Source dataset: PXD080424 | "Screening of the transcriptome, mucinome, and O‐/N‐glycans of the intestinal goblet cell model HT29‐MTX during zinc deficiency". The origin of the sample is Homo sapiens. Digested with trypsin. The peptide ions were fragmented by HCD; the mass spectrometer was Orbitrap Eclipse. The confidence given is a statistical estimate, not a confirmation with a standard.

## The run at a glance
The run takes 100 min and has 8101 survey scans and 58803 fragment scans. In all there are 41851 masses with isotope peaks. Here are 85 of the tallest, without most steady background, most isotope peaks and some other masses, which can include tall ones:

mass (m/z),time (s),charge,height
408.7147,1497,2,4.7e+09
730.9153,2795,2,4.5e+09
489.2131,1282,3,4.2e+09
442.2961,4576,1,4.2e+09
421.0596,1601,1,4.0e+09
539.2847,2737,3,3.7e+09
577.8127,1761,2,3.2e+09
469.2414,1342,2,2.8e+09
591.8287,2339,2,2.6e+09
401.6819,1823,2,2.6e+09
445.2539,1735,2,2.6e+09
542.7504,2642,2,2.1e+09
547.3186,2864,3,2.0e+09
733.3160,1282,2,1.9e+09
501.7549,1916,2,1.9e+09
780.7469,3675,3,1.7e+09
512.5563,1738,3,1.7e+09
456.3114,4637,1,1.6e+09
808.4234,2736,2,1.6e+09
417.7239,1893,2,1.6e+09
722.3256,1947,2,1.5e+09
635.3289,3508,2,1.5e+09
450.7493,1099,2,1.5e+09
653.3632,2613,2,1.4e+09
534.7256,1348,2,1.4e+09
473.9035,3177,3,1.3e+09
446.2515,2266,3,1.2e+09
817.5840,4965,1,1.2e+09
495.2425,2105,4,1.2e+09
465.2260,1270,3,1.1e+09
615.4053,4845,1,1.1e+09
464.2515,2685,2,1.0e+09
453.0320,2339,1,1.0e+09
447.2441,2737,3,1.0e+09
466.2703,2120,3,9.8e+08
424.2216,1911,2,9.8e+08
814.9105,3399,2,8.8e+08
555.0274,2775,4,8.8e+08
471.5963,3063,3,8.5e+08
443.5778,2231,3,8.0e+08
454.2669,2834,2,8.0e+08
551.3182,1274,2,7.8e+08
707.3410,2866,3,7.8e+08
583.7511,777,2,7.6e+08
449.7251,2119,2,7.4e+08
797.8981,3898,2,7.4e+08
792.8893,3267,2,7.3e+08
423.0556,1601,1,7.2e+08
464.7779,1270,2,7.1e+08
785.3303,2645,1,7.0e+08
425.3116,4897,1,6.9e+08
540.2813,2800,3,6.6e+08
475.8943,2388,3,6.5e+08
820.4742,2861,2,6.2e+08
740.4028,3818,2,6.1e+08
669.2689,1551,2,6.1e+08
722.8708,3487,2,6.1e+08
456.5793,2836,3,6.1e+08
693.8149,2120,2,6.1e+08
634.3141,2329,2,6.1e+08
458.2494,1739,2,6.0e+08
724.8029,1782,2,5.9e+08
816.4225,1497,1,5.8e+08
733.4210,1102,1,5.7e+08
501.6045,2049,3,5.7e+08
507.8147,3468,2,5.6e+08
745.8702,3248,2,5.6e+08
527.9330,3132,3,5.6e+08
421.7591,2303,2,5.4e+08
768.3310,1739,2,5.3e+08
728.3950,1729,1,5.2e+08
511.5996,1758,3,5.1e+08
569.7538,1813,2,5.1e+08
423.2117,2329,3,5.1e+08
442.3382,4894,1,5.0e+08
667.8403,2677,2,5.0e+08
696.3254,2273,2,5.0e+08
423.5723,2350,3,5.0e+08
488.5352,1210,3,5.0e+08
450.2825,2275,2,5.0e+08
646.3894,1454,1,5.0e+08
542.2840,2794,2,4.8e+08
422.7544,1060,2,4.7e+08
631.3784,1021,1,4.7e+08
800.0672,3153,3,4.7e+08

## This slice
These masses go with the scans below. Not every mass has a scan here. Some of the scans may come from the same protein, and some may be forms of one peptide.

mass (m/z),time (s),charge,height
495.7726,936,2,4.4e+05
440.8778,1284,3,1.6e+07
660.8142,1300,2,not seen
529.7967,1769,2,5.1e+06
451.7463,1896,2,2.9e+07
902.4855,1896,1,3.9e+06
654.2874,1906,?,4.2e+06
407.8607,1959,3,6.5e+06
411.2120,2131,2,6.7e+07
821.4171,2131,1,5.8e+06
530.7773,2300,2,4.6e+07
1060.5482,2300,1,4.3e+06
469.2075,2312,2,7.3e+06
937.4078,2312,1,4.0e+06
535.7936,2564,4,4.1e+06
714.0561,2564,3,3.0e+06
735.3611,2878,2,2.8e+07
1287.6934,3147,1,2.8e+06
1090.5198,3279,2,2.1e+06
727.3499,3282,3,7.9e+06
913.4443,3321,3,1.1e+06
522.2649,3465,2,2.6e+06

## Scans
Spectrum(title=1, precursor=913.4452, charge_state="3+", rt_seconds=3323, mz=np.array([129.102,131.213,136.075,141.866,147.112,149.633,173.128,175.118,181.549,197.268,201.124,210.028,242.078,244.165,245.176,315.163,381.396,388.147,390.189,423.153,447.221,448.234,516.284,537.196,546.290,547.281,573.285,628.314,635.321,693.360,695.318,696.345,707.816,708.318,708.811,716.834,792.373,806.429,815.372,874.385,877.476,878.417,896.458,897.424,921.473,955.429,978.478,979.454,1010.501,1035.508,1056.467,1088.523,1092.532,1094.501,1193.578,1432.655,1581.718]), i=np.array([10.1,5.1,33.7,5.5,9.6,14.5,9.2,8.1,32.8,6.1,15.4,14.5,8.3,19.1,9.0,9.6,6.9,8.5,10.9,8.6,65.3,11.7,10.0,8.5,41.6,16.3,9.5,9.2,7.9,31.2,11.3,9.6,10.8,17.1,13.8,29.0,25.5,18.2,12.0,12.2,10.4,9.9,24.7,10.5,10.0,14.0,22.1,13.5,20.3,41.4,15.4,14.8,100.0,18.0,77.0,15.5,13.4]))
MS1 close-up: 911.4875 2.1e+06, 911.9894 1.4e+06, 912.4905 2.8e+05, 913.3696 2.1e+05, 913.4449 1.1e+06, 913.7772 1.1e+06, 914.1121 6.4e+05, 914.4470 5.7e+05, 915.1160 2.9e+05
ID: ISNSR[+0.9840]HTVNYGSDLTGGGDLFVGNEK, probability 0.85
Fragment matches:
mz,ion
129.102,y(1)-H2O
136.075,imm Y
147.112,y(1)
173.128,a(2)
201.124,b(2)
315.163,b(3)
390.189,b(7)-H2O²⁺
423.153,int. YGSD
447.221,y(4)
546.290,y(5)
693.360,y(6)
696.345,b(6)
707.816,b(13)-H2O²⁺
708.318,b(13)-NH3²⁺
716.834,b(13)²⁺
806.429,y(7)
815.372,b(15)-NH3²⁺
896.458,b(8)
921.473,y(8)
978.478,y(9)
1010.501,b(9)
1035.508,y(10)
1092.532,y(11)
1193.578,y(12)
1432.655,b(13)

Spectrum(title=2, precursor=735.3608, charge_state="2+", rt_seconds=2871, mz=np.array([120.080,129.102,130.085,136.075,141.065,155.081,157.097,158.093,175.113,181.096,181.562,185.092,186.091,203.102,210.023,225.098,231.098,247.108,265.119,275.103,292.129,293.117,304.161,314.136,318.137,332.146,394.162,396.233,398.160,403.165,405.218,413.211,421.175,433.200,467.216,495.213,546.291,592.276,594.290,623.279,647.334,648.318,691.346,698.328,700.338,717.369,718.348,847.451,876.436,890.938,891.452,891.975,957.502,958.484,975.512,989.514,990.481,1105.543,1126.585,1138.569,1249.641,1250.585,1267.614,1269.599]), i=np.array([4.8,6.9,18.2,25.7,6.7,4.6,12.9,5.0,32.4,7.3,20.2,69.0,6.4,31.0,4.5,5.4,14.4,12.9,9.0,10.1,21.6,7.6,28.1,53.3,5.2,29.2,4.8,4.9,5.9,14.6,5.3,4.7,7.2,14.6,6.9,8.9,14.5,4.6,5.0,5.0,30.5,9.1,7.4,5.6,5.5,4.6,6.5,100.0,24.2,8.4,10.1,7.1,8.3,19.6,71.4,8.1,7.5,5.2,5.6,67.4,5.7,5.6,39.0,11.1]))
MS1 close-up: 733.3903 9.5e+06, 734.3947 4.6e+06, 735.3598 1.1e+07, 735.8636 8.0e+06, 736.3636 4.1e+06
ID: TTEYQLSTLEER, probability 0.99
Fragment matches:
mz,ion
136.075,imm Y
158.093,y(1)-NH3
185.092,b(2)-H2O
203.102,b(2)
231.098,int. TE
292.129,int. YQ
304.161,y(2)
314.136,b(3)-H2O
332.146,b(3)
394.162,int. TEY
433.200,y(3)
467.216,a(4)
495.213,b(4)
546.291,y(4)
647.334,y(5)
718.348,b(6)-H2O
847.451,y(7)
957.502,y(8)-H2O
958.484,y(8)-NH3
975.512,y(8)
1138.569,y(9)
1250.585,y(10)-NH3
1267.614,y(10)

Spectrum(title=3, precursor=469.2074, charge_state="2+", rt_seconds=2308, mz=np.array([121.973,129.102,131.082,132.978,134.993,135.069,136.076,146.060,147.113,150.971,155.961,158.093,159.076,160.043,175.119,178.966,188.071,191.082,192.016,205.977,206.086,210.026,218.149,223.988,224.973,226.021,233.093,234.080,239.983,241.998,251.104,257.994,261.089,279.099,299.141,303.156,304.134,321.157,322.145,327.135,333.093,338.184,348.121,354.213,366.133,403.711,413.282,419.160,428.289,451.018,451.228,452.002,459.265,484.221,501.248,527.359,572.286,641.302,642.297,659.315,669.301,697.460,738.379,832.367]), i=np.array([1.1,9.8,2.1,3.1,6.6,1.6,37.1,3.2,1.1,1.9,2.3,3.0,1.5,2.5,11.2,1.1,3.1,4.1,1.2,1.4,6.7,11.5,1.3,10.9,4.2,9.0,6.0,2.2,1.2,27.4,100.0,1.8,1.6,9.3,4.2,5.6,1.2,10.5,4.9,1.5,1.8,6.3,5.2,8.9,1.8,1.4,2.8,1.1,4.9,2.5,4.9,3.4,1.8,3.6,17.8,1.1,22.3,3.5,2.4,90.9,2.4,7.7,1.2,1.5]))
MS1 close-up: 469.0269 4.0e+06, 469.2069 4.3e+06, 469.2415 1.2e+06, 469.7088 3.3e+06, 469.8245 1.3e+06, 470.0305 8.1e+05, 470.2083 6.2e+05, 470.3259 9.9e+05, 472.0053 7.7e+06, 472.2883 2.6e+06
ID: DYSAYYR, probability 0.99
Fragment matches:
mz,ion
131.082,int. SA-CO
136.076,imm Y
158.093,y(1)-NH3
159.076,int. SA
175.119,y(1)
251.104,a(2)
261.089,b(2)-H2O
279.099,b(2)
299.141,int. YY-CO
321.157,y(2)-NH3
327.135,int. YY
338.184,y(2)
348.121,b(3)-H2O
366.133,b(3)
419.160,b(4)-H2O
484.221,y(3)-NH3
501.248,y(3)
572.286,y(4)
641.302,y(5)-H2O
642.297,y(5)-NH3
659.315,y(5)

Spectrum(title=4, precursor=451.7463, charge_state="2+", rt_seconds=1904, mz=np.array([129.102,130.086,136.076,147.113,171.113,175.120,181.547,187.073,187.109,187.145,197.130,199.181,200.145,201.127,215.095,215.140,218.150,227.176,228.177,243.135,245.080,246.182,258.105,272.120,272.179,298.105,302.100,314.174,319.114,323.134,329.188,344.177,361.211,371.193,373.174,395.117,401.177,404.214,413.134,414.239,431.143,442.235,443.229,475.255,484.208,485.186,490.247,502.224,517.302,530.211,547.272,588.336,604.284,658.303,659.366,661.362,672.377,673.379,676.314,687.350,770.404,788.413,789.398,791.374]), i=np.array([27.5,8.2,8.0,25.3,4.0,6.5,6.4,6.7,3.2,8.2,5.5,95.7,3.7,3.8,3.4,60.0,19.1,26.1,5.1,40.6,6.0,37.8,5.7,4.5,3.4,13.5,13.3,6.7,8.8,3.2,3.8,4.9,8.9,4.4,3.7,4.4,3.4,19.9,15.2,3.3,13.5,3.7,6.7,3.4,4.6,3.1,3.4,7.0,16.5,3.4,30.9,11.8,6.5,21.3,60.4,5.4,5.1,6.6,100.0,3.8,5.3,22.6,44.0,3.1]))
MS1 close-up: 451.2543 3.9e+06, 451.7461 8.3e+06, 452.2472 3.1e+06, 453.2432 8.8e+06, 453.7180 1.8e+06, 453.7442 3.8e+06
ID: LLEGEDVK, probability 0.99
Fragment matches:
mz,ion
129.102,y(1)-H2O
130.086,y(1)-NH3
147.113,y(1)
187.073,int. EG
199.181,a(2)
227.176,b(2)
246.182,y(2)
302.100,int. GED
344.177,y(3)-NH3
361.211,y(3)
431.143,int. EGED
443.229,precursor-NH3²⁺
490.247,y(4)
547.272,y(5)
658.303,y(6)-H2O
676.314,y(6)
789.398,y(7)
Likely interfering peptide: LEAALGEAK [z=2] - y(2) 218.150, b(2) 243.135, b(3) 314.174, y(4) 404.214, y(5) 517.302, y(6) 588.336, y(8) 788.413

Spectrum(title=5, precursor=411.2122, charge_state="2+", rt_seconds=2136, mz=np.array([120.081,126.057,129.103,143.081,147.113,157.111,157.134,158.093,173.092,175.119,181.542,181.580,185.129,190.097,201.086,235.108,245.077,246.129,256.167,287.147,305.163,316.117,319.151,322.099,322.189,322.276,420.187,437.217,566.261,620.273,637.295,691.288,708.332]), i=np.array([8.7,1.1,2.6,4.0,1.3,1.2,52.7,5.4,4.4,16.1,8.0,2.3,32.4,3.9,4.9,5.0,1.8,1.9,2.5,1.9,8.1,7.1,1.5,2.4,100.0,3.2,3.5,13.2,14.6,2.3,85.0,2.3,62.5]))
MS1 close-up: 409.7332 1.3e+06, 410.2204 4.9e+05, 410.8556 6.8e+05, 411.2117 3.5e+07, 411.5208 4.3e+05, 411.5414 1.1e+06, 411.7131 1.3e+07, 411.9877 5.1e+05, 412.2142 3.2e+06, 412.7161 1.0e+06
ID: LAAEDFR, probability 0.99
Fragment matches:
mz,ion
120.081,imm F
143.081,int. AA
157.111,y(1)-H2O
157.134,a(2)
158.093,y(1)-NH3
173.092,int. AE-CO
175.119,y(1)
185.129,b(2)
201.086,int. AE
245.077,int. ED
256.167,b(3)
305.163,y(2)-NH3
316.117,int. AED
319.151,y(5)²⁺
322.189,y(2)
420.187,y(3)-NH3
437.217,y(3)
566.261,y(4)
620.273,y(5)-NH3
637.295,y(5)
708.332,y(6)

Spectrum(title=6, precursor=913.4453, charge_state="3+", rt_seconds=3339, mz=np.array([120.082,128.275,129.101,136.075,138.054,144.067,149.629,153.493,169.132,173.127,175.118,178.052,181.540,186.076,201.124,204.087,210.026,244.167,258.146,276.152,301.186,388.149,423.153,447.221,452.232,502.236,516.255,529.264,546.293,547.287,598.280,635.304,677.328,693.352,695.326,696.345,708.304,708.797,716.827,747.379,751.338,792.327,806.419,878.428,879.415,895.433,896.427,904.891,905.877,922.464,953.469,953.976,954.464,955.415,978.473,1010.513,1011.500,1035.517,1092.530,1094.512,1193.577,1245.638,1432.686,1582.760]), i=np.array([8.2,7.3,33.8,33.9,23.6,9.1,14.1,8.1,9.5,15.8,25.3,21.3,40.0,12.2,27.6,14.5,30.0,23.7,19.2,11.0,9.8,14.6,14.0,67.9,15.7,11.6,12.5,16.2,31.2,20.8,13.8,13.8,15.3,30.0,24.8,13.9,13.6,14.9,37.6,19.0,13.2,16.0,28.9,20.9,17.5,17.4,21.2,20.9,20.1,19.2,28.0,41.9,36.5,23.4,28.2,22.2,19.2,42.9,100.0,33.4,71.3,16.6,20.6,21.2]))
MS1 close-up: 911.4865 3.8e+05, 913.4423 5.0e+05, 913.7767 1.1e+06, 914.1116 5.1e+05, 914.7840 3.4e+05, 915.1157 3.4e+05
The same precursor as scan 1 and at about the same time. A modification may sit on another residue here, which would move the fragments between the two sites. Shared peaks include scan 1's b(13)²⁺, y(4), y(5), y(6), y(9), y(10), y(11) and y(12).
ID: ISN[+0.9840]SRHTVNYGSDLTGGGDLFVGNEK, probability 0.60 / ISNSRHTVN[+0.9840]YGSDLTGGGDLFVGNEK, probability 0.25
Fragment matches (top candidate):
mz,ion
120.082,imm F
129.101,y(1)-H2O
136.075,imm Y
173.127,a(2)
201.124,b(2)
258.146,y(2)-H2O
276.152,y(2)
423.153,int. YGSD
447.221,y(4)
452.232,y(8)-H2O²⁺
529.264,y(5)-NH3
546.293,y(5)
693.352,y(6)
696.345,b(6)
708.304,b(13)-NH3²⁺
716.827,b(13)²⁺
879.415,b(8)-NH3
978.473,y(9)
1010.513,b(9)
1035.517,y(10)
1092.530,y(11)
1193.577,y(12)

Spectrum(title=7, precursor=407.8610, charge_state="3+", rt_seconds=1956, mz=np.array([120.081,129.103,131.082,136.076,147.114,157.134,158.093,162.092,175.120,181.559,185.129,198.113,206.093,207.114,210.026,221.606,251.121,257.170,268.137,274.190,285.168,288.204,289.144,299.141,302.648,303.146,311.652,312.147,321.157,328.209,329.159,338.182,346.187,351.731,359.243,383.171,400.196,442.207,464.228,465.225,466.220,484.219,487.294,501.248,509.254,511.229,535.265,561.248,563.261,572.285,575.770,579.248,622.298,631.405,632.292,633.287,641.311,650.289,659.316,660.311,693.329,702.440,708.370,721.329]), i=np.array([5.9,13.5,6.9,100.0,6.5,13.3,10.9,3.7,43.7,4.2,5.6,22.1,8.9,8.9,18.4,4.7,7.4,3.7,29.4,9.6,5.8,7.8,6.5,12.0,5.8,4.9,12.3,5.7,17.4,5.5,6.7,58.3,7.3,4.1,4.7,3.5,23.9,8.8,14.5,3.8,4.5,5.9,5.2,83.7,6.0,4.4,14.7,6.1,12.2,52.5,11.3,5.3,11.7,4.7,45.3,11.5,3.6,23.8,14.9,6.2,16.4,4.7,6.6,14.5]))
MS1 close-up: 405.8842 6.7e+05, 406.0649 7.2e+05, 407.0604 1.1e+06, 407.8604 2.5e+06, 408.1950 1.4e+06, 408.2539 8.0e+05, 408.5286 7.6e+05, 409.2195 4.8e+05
Compared with scan 3, the neutral mass is about 284.16 Da heavier. Recurring here: that scan's y(1), y(2), y(3), y(4) and y(5). Moved by the same mass: scan 3's b(2) to 563.261 (b(5) here), b(3) to 650.289 (b(6) here).
ID: AGRDYSAYYR, probability 0.99
Fragment matches:
mz,ion
136.076,imm Y
158.093,y(1)-NH3
175.120,y(1)
257.170,a(3)
285.168,b(3)
321.157,y(2)-NH3
329.159,int. GRD
338.182,y(2)
383.171,b(4)-NH3
400.196,b(4)
484.219,y(3)-NH3
501.248,y(3)
535.265,a(5)
563.261,b(5)
572.285,y(4)
575.770,y(9)²⁺
622.298,a(6)
641.311,y(5)-H2O
650.289,b(6)
659.316,y(5)
693.329,a(7)
721.329,b(7)

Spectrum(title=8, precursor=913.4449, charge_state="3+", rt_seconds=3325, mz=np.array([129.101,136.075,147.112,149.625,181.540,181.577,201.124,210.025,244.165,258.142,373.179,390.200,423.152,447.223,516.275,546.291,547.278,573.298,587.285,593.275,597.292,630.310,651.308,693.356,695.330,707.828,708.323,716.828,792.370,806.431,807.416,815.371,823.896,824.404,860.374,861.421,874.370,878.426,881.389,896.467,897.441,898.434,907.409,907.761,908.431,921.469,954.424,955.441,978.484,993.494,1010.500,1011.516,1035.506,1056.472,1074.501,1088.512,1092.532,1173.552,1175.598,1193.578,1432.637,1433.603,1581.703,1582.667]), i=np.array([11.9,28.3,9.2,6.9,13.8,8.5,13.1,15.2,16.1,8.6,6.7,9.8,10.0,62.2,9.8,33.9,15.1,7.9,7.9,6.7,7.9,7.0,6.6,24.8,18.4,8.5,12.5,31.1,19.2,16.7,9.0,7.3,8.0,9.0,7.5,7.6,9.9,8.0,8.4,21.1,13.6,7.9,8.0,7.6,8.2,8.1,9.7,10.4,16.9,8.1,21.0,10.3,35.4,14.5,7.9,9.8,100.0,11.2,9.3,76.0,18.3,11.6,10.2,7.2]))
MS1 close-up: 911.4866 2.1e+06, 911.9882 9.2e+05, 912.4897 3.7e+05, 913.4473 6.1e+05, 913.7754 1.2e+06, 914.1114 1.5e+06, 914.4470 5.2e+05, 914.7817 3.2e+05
The same precursor as scan 1 and at about the same time. Shared peaks include scan 1's y(5), y(6), y(7), y(8), y(9), y(10), y(11) and y(12).
ID: ISNSR[+0.9840]HTVNYGSDLTGGGDLFVGNEK, probability 0.65 / ISN[+0.9840]SRHTVNYGSDLTGGGDLFVGNEK, probability 0.25 / ISNSRHTVN[+0.9840]YGSDLTGGGDLFVGNEK, probability 0.05
The peaks do not settle the modification site.
Fragment matches (top candidate):
mz,ion
129.101,y(1)-H2O
136.075,imm Y
147.112,y(1)
201.124,b(2)
258.142,y(2)-H2O
373.179,y(3)-NH3
390.200,y(3)
423.152,int. YGSD
447.223,y(4)
546.291,y(5)
587.285,b(10)²⁺
597.292,y(12)²⁺
693.356,y(6)
707.828,b(13)-H2O²⁺
708.323,b(13)-NH3²⁺
716.828,b(13)²⁺
806.431,y(7)
815.371,b(15)-NH3²⁺
823.896,b(15)²⁺
824.404,b(15)²⁺ iso1
896.467,b(8)
907.761,precursor-NH3³⁺
921.469,y(8)
978.484,y(9)
993.494,b(9)-NH3
1010.500,b(9)
1035.506,y(10)
1074.501,y(11)-H2O
1088.512,b(21)-NH3²⁺
1092.532,y(11)
1173.552,b(10)
1193.578,y(12)
1432.637,b(13)

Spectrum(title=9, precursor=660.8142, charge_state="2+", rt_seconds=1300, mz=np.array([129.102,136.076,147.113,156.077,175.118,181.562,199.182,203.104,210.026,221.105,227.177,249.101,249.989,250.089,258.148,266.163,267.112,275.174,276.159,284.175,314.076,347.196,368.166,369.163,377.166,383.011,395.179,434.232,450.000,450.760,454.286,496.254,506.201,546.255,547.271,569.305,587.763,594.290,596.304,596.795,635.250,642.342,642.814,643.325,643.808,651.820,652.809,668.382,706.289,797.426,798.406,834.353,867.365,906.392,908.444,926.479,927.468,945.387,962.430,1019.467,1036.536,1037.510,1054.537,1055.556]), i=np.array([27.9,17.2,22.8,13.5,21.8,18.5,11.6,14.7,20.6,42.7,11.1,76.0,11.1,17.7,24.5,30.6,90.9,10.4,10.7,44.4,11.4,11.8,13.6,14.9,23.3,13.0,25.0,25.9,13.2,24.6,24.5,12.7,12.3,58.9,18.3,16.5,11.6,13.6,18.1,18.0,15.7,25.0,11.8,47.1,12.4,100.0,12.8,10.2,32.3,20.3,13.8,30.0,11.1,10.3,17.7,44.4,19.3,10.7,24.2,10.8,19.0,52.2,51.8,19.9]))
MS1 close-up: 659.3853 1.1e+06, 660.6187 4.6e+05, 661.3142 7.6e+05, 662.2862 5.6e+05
ID: EHQEEVDGLHK, probability 0.99
Fragment matches:
mz,ion
147.113,y(1)
249.101,b(2)-H2O
266.163,y(2)-H2O
267.112,b(2)
276.159,y(5)-H2O²⁺
284.175,y(2)
377.166,b(3)-H2O
395.179,b(3)
454.286,y(4)
506.201,b(4)-H2O
569.305,y(5)
587.763,b(10)²⁺
596.304,y(10)²⁺
635.250,b(5)-H2O
651.820,precursor-H2O²⁺
668.382,y(6)
797.426,y(7)
867.365,b(7)
908.444,y(8)-H2O
926.479,y(8)
1019.467,b(9)-H2O
1036.536,y(9)-H2O
1037.510,y(9)-NH3
1054.537,y(9)

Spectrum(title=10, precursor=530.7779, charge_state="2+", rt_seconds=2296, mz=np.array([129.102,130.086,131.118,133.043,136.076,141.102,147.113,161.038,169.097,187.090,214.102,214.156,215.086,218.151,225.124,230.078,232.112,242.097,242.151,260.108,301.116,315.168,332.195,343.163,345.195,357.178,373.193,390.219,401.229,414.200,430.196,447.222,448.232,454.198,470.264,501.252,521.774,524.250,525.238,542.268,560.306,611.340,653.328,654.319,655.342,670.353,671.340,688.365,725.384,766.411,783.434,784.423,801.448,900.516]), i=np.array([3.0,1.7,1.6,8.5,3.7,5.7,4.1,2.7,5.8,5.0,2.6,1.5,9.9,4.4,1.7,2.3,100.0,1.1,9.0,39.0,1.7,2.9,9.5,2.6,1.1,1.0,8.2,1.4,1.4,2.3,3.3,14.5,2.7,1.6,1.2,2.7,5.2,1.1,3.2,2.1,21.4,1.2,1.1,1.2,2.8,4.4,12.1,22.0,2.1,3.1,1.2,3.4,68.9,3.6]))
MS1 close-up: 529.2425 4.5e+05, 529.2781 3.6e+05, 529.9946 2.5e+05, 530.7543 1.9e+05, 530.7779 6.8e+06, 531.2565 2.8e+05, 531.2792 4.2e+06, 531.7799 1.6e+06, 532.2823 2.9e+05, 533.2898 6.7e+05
ID: C[+57.0215]VLQIDNAK, probability 0.99
Fragment matches:
mz,ion
129.102,y(1)-H2O
130.086,y(1)-NH3
133.043,a(1)
147.113,y(1)
214.156,int. LQ-CO
218.151,y(2)
230.078,int. DN
232.112,a(2)
242.097,b(2)-H2O
242.151,int. LQ
260.108,b(2)
301.116,int. DNA
315.168,y(3)-NH3
332.195,y(3)
343.163,int. IDN
345.195,a(3)
357.178,int. QID
373.193,b(3)
401.229,y(7)²⁺
414.200,int. IDNA
430.196,y(4)-NH3
447.222,y(4)
470.264,int. LQID
501.252,b(4)
521.774,precursor-H2O²⁺
560.306,y(5)
670.353,y(6)-H2O
671.340,y(6)-NH3
688.365,y(6)
783.434,y(7)-H2O
784.423,y(7)-NH3
801.448,y(7)
900.516,y(8)

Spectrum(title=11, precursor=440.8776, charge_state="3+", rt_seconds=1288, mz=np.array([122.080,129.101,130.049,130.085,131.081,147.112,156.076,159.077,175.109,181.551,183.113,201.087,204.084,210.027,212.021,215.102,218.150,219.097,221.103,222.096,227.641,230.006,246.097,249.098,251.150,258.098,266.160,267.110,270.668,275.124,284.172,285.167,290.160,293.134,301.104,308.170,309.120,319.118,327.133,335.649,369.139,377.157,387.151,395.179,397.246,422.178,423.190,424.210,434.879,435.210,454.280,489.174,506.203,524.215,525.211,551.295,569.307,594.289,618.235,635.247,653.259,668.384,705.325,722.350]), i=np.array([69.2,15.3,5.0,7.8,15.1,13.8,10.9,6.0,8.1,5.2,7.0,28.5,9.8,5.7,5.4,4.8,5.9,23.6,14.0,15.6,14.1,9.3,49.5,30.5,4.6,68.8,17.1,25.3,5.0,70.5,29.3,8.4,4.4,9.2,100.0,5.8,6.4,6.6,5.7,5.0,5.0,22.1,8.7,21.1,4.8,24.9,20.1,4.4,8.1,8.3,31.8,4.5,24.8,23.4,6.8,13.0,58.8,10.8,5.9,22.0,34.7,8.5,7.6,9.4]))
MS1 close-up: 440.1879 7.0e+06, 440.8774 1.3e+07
The same neutral mass as scan 9, at another charge and at about the same time. The peaks in common include scan 9's b(2), y(1), y(2), y(4), y(5) and y(6).
ID: EHQEEVDGLHK, probability 0.99
Fragment matches:
mz,ion
129.101,y(1)-H2O
130.085,y(1)-NH3
147.112,y(1)
227.641,y(4)²⁺
249.098,b(2)-H2O
266.160,y(2)-H2O
267.110,b(2)
284.172,y(2)
327.133,b(5)²⁺
369.139,int. QEE-H2O
377.157,b(3)-H2O
387.151,int. QEE
434.879,precursor-H2O³⁺
435.210,precursor-NH3³⁺
454.280,y(4)
506.203,b(4)-H2O
524.215,b(4)
551.295,y(5)-H2O
569.307,y(5)
635.247,b(5)-H2O
653.259,b(5)
668.384,y(6)

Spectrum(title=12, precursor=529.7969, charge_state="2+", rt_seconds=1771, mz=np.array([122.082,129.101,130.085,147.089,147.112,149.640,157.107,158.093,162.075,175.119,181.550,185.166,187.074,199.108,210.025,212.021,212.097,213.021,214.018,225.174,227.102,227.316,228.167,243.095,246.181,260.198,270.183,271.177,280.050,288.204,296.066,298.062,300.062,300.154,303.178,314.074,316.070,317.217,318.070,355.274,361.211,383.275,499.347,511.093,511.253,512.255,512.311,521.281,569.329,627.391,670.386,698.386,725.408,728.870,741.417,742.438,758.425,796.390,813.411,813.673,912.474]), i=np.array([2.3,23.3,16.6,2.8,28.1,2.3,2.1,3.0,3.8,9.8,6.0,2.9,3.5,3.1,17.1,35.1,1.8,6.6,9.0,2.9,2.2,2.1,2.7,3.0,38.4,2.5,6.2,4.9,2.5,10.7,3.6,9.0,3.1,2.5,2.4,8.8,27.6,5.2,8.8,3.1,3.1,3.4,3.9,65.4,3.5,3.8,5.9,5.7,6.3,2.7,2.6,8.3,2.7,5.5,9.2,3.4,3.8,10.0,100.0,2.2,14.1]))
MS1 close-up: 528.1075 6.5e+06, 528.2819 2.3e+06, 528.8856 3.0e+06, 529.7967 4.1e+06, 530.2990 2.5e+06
Relative to scan 4, the neutral mass is about 156.10 Da heavier. The peaks in common include scan 4's y(1), y(2) and y(3). Moved by the same mass: scan 4's b(2) to 383.275 (b(3) here).
ID: RLLEGEDVK, probability 0.99
Fragment matches:
mz,ion
129.101,y(1)-H2O
130.085,y(1)-NH3
147.112,y(1)
246.181,y(2)
300.154,int. LEG
361.211,y(3)
383.275,b(3)
512.311,b(4)
521.281,precursor-NH3²⁺
569.329,b(5)
670.386,a(6)
698.386,b(6)
796.390,b(7)-NH3
813.411,b(7)
912.474,b(8)

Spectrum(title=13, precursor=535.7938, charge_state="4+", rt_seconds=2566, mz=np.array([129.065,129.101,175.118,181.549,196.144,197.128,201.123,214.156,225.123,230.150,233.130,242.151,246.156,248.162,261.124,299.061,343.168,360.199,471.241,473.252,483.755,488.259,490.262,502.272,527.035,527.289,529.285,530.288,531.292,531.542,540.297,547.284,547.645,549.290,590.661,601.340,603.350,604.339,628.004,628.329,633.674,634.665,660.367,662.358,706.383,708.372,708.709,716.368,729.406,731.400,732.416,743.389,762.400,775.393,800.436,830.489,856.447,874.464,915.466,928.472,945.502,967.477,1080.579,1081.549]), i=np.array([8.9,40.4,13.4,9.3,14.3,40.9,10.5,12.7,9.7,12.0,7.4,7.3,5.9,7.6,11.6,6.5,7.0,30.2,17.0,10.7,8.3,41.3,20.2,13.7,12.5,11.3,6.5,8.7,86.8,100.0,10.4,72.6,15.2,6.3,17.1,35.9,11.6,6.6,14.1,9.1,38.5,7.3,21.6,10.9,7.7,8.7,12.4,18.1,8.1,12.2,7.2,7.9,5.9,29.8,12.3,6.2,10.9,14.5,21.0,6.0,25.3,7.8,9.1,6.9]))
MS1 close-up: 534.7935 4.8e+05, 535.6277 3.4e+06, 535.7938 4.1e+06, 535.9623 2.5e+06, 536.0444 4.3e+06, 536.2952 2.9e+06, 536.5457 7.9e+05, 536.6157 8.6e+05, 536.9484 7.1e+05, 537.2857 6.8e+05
ID: QIEELRSQIKDAQLQNAR, probability 0.99
Fragment matches:
mz,ion
175.118,y(1)
214.156,a(2)
225.123,b(2)-NH3
242.151,b(2)
246.156,y(2)
343.168,y(3)-NH3
360.199,y(3)
483.755,b(8)-H2O²⁺
488.259,y(4)
531.292,precursor-H2O⁴⁺
531.542,precursor-NH3⁴⁺
540.297,b(9)-H2O²⁺
547.645,y(14)³⁺
590.661,y(15)³⁺
601.340,y(5)
604.339,b(10)-H2O²⁺
633.674,y(16)³⁺
662.358,b(11)-NH3²⁺
706.383,b(12)²⁺
729.406,y(6)
800.436,y(7)
856.447,b(7)
915.466,y(8)
967.477,b(8)-NH3
1080.579,b(9)-NH3
Likely interfering peptide: TKPYIQVDIGGGQTK [z=3] - b(2) 230.150, y(2) 248.162, y(5) 490.262, y(6) 547.284, b(5) 603.350, y(7) 660.367, y(8) 775.393, y(9) 874.464, b(8) 945.502

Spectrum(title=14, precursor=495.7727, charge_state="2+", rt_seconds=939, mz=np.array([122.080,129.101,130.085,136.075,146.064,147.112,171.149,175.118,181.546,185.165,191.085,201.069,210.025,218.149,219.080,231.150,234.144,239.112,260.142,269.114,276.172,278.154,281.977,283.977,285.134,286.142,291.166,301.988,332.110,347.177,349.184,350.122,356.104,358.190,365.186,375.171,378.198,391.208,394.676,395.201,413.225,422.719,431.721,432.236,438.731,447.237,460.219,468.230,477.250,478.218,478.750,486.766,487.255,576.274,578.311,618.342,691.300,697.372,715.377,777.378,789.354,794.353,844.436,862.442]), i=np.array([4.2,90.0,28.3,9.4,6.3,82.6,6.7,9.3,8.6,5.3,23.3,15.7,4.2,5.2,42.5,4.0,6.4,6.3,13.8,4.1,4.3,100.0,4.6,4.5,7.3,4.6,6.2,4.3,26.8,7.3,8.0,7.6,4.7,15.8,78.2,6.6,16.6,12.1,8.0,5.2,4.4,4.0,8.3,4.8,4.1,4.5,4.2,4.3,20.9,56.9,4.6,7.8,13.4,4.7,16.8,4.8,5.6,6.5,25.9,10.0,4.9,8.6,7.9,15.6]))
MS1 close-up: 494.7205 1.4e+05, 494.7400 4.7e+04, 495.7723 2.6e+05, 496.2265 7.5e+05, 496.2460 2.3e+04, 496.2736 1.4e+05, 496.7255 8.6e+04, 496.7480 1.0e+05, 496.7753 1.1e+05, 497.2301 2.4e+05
ID: KFHTVSGSK, probability 0.99
Fragment matches:
mz,ion
129.101,y(1)-H2O
130.085,y(1)-NH3
147.112,y(1)
234.144,y(2)
276.172,b(2)
291.166,y(3)
349.184,y(7)-H2O²⁺
358.190,y(7)²⁺
378.198,y(4)
413.225,b(3)
422.719,b(8)²⁺
431.721,y(8)²⁺
486.766,precursor-H2O²⁺
487.255,precursor-NH3²⁺
578.311,y(6)
697.372,y(7)-H2O
715.377,y(7)
844.436,b(8)
862.442,y(8)

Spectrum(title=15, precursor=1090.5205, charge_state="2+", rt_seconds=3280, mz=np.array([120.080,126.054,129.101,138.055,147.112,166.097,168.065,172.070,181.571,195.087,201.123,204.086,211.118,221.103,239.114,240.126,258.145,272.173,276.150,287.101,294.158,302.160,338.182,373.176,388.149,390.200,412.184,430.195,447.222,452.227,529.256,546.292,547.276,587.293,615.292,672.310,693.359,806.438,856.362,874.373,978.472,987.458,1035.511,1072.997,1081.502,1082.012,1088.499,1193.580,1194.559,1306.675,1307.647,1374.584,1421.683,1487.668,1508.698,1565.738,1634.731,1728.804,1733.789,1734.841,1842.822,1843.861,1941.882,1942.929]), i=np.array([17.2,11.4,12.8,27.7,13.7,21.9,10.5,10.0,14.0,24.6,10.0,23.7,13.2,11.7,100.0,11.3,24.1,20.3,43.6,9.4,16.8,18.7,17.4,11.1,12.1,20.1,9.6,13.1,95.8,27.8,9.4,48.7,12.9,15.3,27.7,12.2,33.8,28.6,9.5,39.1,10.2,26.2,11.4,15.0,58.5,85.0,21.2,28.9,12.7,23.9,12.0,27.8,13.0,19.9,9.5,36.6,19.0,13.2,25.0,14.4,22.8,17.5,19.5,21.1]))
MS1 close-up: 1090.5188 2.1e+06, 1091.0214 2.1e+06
Relative to scan 1, this peptide measures about 558.29 Da lighter. Recurring here: that scan's y(1), y(4), y(5), y(6), y(7), y(9), y(10) and y(12). Moved by the same mass: that scan's b(13) to 874.373 (b(8) here).
ID: HTVNYGSDLTGGGDLFVGNEK, probability 0.99
Fragment matches:
mz,ion
120.080,imm F
129.101,y(1)-H2O
147.112,y(1)
172.070,int. GN
201.123,int. TV
211.118,a(2)
221.103,b(2)-H2O
239.114,b(2)
258.145,y(2)-H2O
338.182,b(3)
373.176,y(3)-NH3
390.200,y(3)
430.195,y(4)-NH3
447.222,y(4)
452.227,b(4)
529.256,y(5)-NH3
546.292,y(5)
587.293,a(5)
615.292,b(5)
672.310,b(6)
693.359,y(6)
806.438,y(7)
856.362,b(8)-H2O
874.373,b(8)
978.472,y(9)
987.458,b(9)
1035.511,y(10)
1081.502,precursor-H2O²⁺
1082.012,precursor-NH3²⁺
1088.499,b(10)
1193.580,y(12)
1306.675,y(13)
1374.584,b(14)
1421.683,y(14)
1487.668,b(15)
1508.698,y(15)
1565.738,y(16)
1634.731,b(16)
1728.804,y(17)
1733.789,b(17)
1842.822,y(18)
1941.882,y(19)

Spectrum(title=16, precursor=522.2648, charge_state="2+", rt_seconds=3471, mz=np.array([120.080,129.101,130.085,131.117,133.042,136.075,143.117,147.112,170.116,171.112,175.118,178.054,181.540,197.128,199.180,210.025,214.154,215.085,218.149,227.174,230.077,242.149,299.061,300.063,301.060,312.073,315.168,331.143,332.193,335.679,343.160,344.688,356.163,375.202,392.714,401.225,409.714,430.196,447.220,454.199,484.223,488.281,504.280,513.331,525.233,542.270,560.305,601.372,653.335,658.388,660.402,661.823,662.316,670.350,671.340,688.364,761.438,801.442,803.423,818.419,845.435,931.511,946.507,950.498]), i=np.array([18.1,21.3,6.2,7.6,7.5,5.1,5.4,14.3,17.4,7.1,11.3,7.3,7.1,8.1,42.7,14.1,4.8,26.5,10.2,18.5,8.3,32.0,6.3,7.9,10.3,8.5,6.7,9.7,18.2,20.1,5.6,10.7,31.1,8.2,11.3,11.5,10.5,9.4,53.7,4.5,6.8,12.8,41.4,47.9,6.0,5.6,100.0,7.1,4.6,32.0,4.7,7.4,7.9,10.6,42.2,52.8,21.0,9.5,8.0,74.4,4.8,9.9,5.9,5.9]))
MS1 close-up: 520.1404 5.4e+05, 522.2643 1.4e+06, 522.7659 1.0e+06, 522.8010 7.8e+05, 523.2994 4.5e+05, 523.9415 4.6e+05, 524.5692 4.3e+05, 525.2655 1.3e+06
Against scan 10, this peptide measures about 17.03 Da lighter. Shared peaks include scan 10's y(1), y(2), y(3), y(4), y(5), y(6), y(7) and y(7)²⁺. Shifted by that mass: scan 10's b(3) to 356.163, b(4) to 484.223.
ID: C[+39.9949]VLQIDNAK, probability 0.75
Fragment matches:
mz,ion
129.101,y(1)-H2O
130.085,y(1)-NH3
147.112,y(1)
214.154,int. LQ-CO
215.085,a(2)
218.149,y(2)
230.077,int. DN
242.149,int. LQ
315.168,y(3)-NH3
332.193,y(3)
335.679,y(6)-H2O²⁺
343.160,int. IDN
344.688,y(6)²⁺
356.163,b(3)
392.714,y(7)-NH3²⁺
401.225,y(7)²⁺
430.196,y(4)-NH3
447.220,y(4)
484.223,b(4)
560.305,y(5)
670.350,y(6)-H2O
671.340,y(6)-NH3
688.364,y(6)
801.442,y(7)

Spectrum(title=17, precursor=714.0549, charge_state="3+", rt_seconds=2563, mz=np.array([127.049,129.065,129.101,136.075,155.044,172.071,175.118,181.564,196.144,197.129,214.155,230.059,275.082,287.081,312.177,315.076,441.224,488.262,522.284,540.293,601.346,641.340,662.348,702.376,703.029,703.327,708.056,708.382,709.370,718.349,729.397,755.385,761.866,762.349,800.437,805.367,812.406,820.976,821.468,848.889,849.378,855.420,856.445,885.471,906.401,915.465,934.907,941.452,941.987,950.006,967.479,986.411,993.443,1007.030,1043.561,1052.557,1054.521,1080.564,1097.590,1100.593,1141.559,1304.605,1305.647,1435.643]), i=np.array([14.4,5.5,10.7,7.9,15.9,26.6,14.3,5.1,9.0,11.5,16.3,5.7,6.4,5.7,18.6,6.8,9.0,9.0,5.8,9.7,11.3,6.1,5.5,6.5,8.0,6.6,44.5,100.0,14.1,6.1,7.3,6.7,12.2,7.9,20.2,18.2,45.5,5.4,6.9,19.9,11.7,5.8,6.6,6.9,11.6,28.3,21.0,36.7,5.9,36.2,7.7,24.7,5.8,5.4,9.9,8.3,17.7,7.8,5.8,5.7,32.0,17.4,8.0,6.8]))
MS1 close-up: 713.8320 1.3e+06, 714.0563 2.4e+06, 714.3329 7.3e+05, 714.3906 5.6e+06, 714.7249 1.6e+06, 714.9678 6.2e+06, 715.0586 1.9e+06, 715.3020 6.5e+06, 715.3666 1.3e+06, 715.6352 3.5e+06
The same neutral mass as scan 13, at another charge and at about the same time. Shared peaks include that scan's b(7), y(1), y(4), y(5), y(6), y(7) and y(8).
ID: QIEELRSQIKDAQLQNAR, probability 0.99
Fragment matches:
mz,ion
175.118,y(1)
214.155,a(2)
488.262,y(4)
522.284,y(9)²⁺
540.293,b(9)-H2O²⁺
601.346,y(5)
662.348,b(11)-NH3²⁺
708.056,precursor-H2O³⁺
708.382,precursor-NH3³⁺
729.397,y(6)
800.437,y(7)
820.976,y(14)²⁺
856.445,b(7)
885.471,y(15)²⁺
915.465,y(8)
950.006,y(16)²⁺
967.479,b(8)-NH3
1043.561,y(9)
1080.564,b(9)-NH3
1097.590,b(9)

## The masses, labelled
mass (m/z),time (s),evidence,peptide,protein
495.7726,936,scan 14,KFHTVSGSK,HNRNPAB (or a close relative)
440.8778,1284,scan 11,EHQEEVDGLHK,KRT20 (or a close relative)
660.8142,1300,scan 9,EHQEEVDGLHK,KRT20 (or a close relative)
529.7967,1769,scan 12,RLLEGEDVK,KRT20 (or a close relative)
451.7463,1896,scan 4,LLEGEDVK,KRT20 (or a close relative)
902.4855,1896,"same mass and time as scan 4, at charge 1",LLEGEDVK,KRT20 (or a close relative)
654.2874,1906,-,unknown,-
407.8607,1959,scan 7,AGRDYSAYYR,KRT20 (or a close relative)
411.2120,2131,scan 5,LAAEDFR,KRT20 (or a close relative)
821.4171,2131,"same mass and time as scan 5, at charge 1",LAAEDFR,KRT20 (or a close relative)
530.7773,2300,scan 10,C[+57.0215]VLQIDNAK,KRT20 (or a close relative)
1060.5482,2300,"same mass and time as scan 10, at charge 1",C[+57.0215]VLQIDNAK,KRT20 (or a close relative)
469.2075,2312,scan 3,DYSAYYR,KRT20 (or a close relative)
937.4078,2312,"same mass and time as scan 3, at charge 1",DYSAYYR,KRT20 (or a close relative)
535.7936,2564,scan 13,QIEELRSQIKDAQLQNAR,KRT20 (or a close relative)
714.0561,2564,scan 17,QIEELRSQIKDAQLQNAR,KRT20 (or a close relative)
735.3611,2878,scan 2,TTEYQLSTLEER,KRT20 (or a close relative)
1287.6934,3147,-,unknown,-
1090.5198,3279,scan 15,HTVNYGSDLTGGGDLFVGNEK,KRT20 (or a close relative)
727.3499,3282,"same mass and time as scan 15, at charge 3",HTVNYGSDLTGGGDLFVGNEK,KRT20 (or a close relative)
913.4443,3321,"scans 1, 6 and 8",ISNSR[+0.9840]HTVNYGSDLTGGGDLFVGNEK,KRT20 (or a close relative)
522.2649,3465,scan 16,C[+39.9949]VLQIDNAK (uncertain),"KRT20 (or a close relative), if the peptide is right"

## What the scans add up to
- Scans 1, 2, 3, 4, 5, 6, 7, 8, 9, 10, 11, 12, 13, 15 and 17: 11 peptides of Keratin, type I cytoskeletal 20 (KRT20, P35900). These scans cover residues 46-71, 113-156, 207-217 and 372-392 of its 424 residues. 1 of the peptides could also come from a close relative. Scan 16 may belong here too.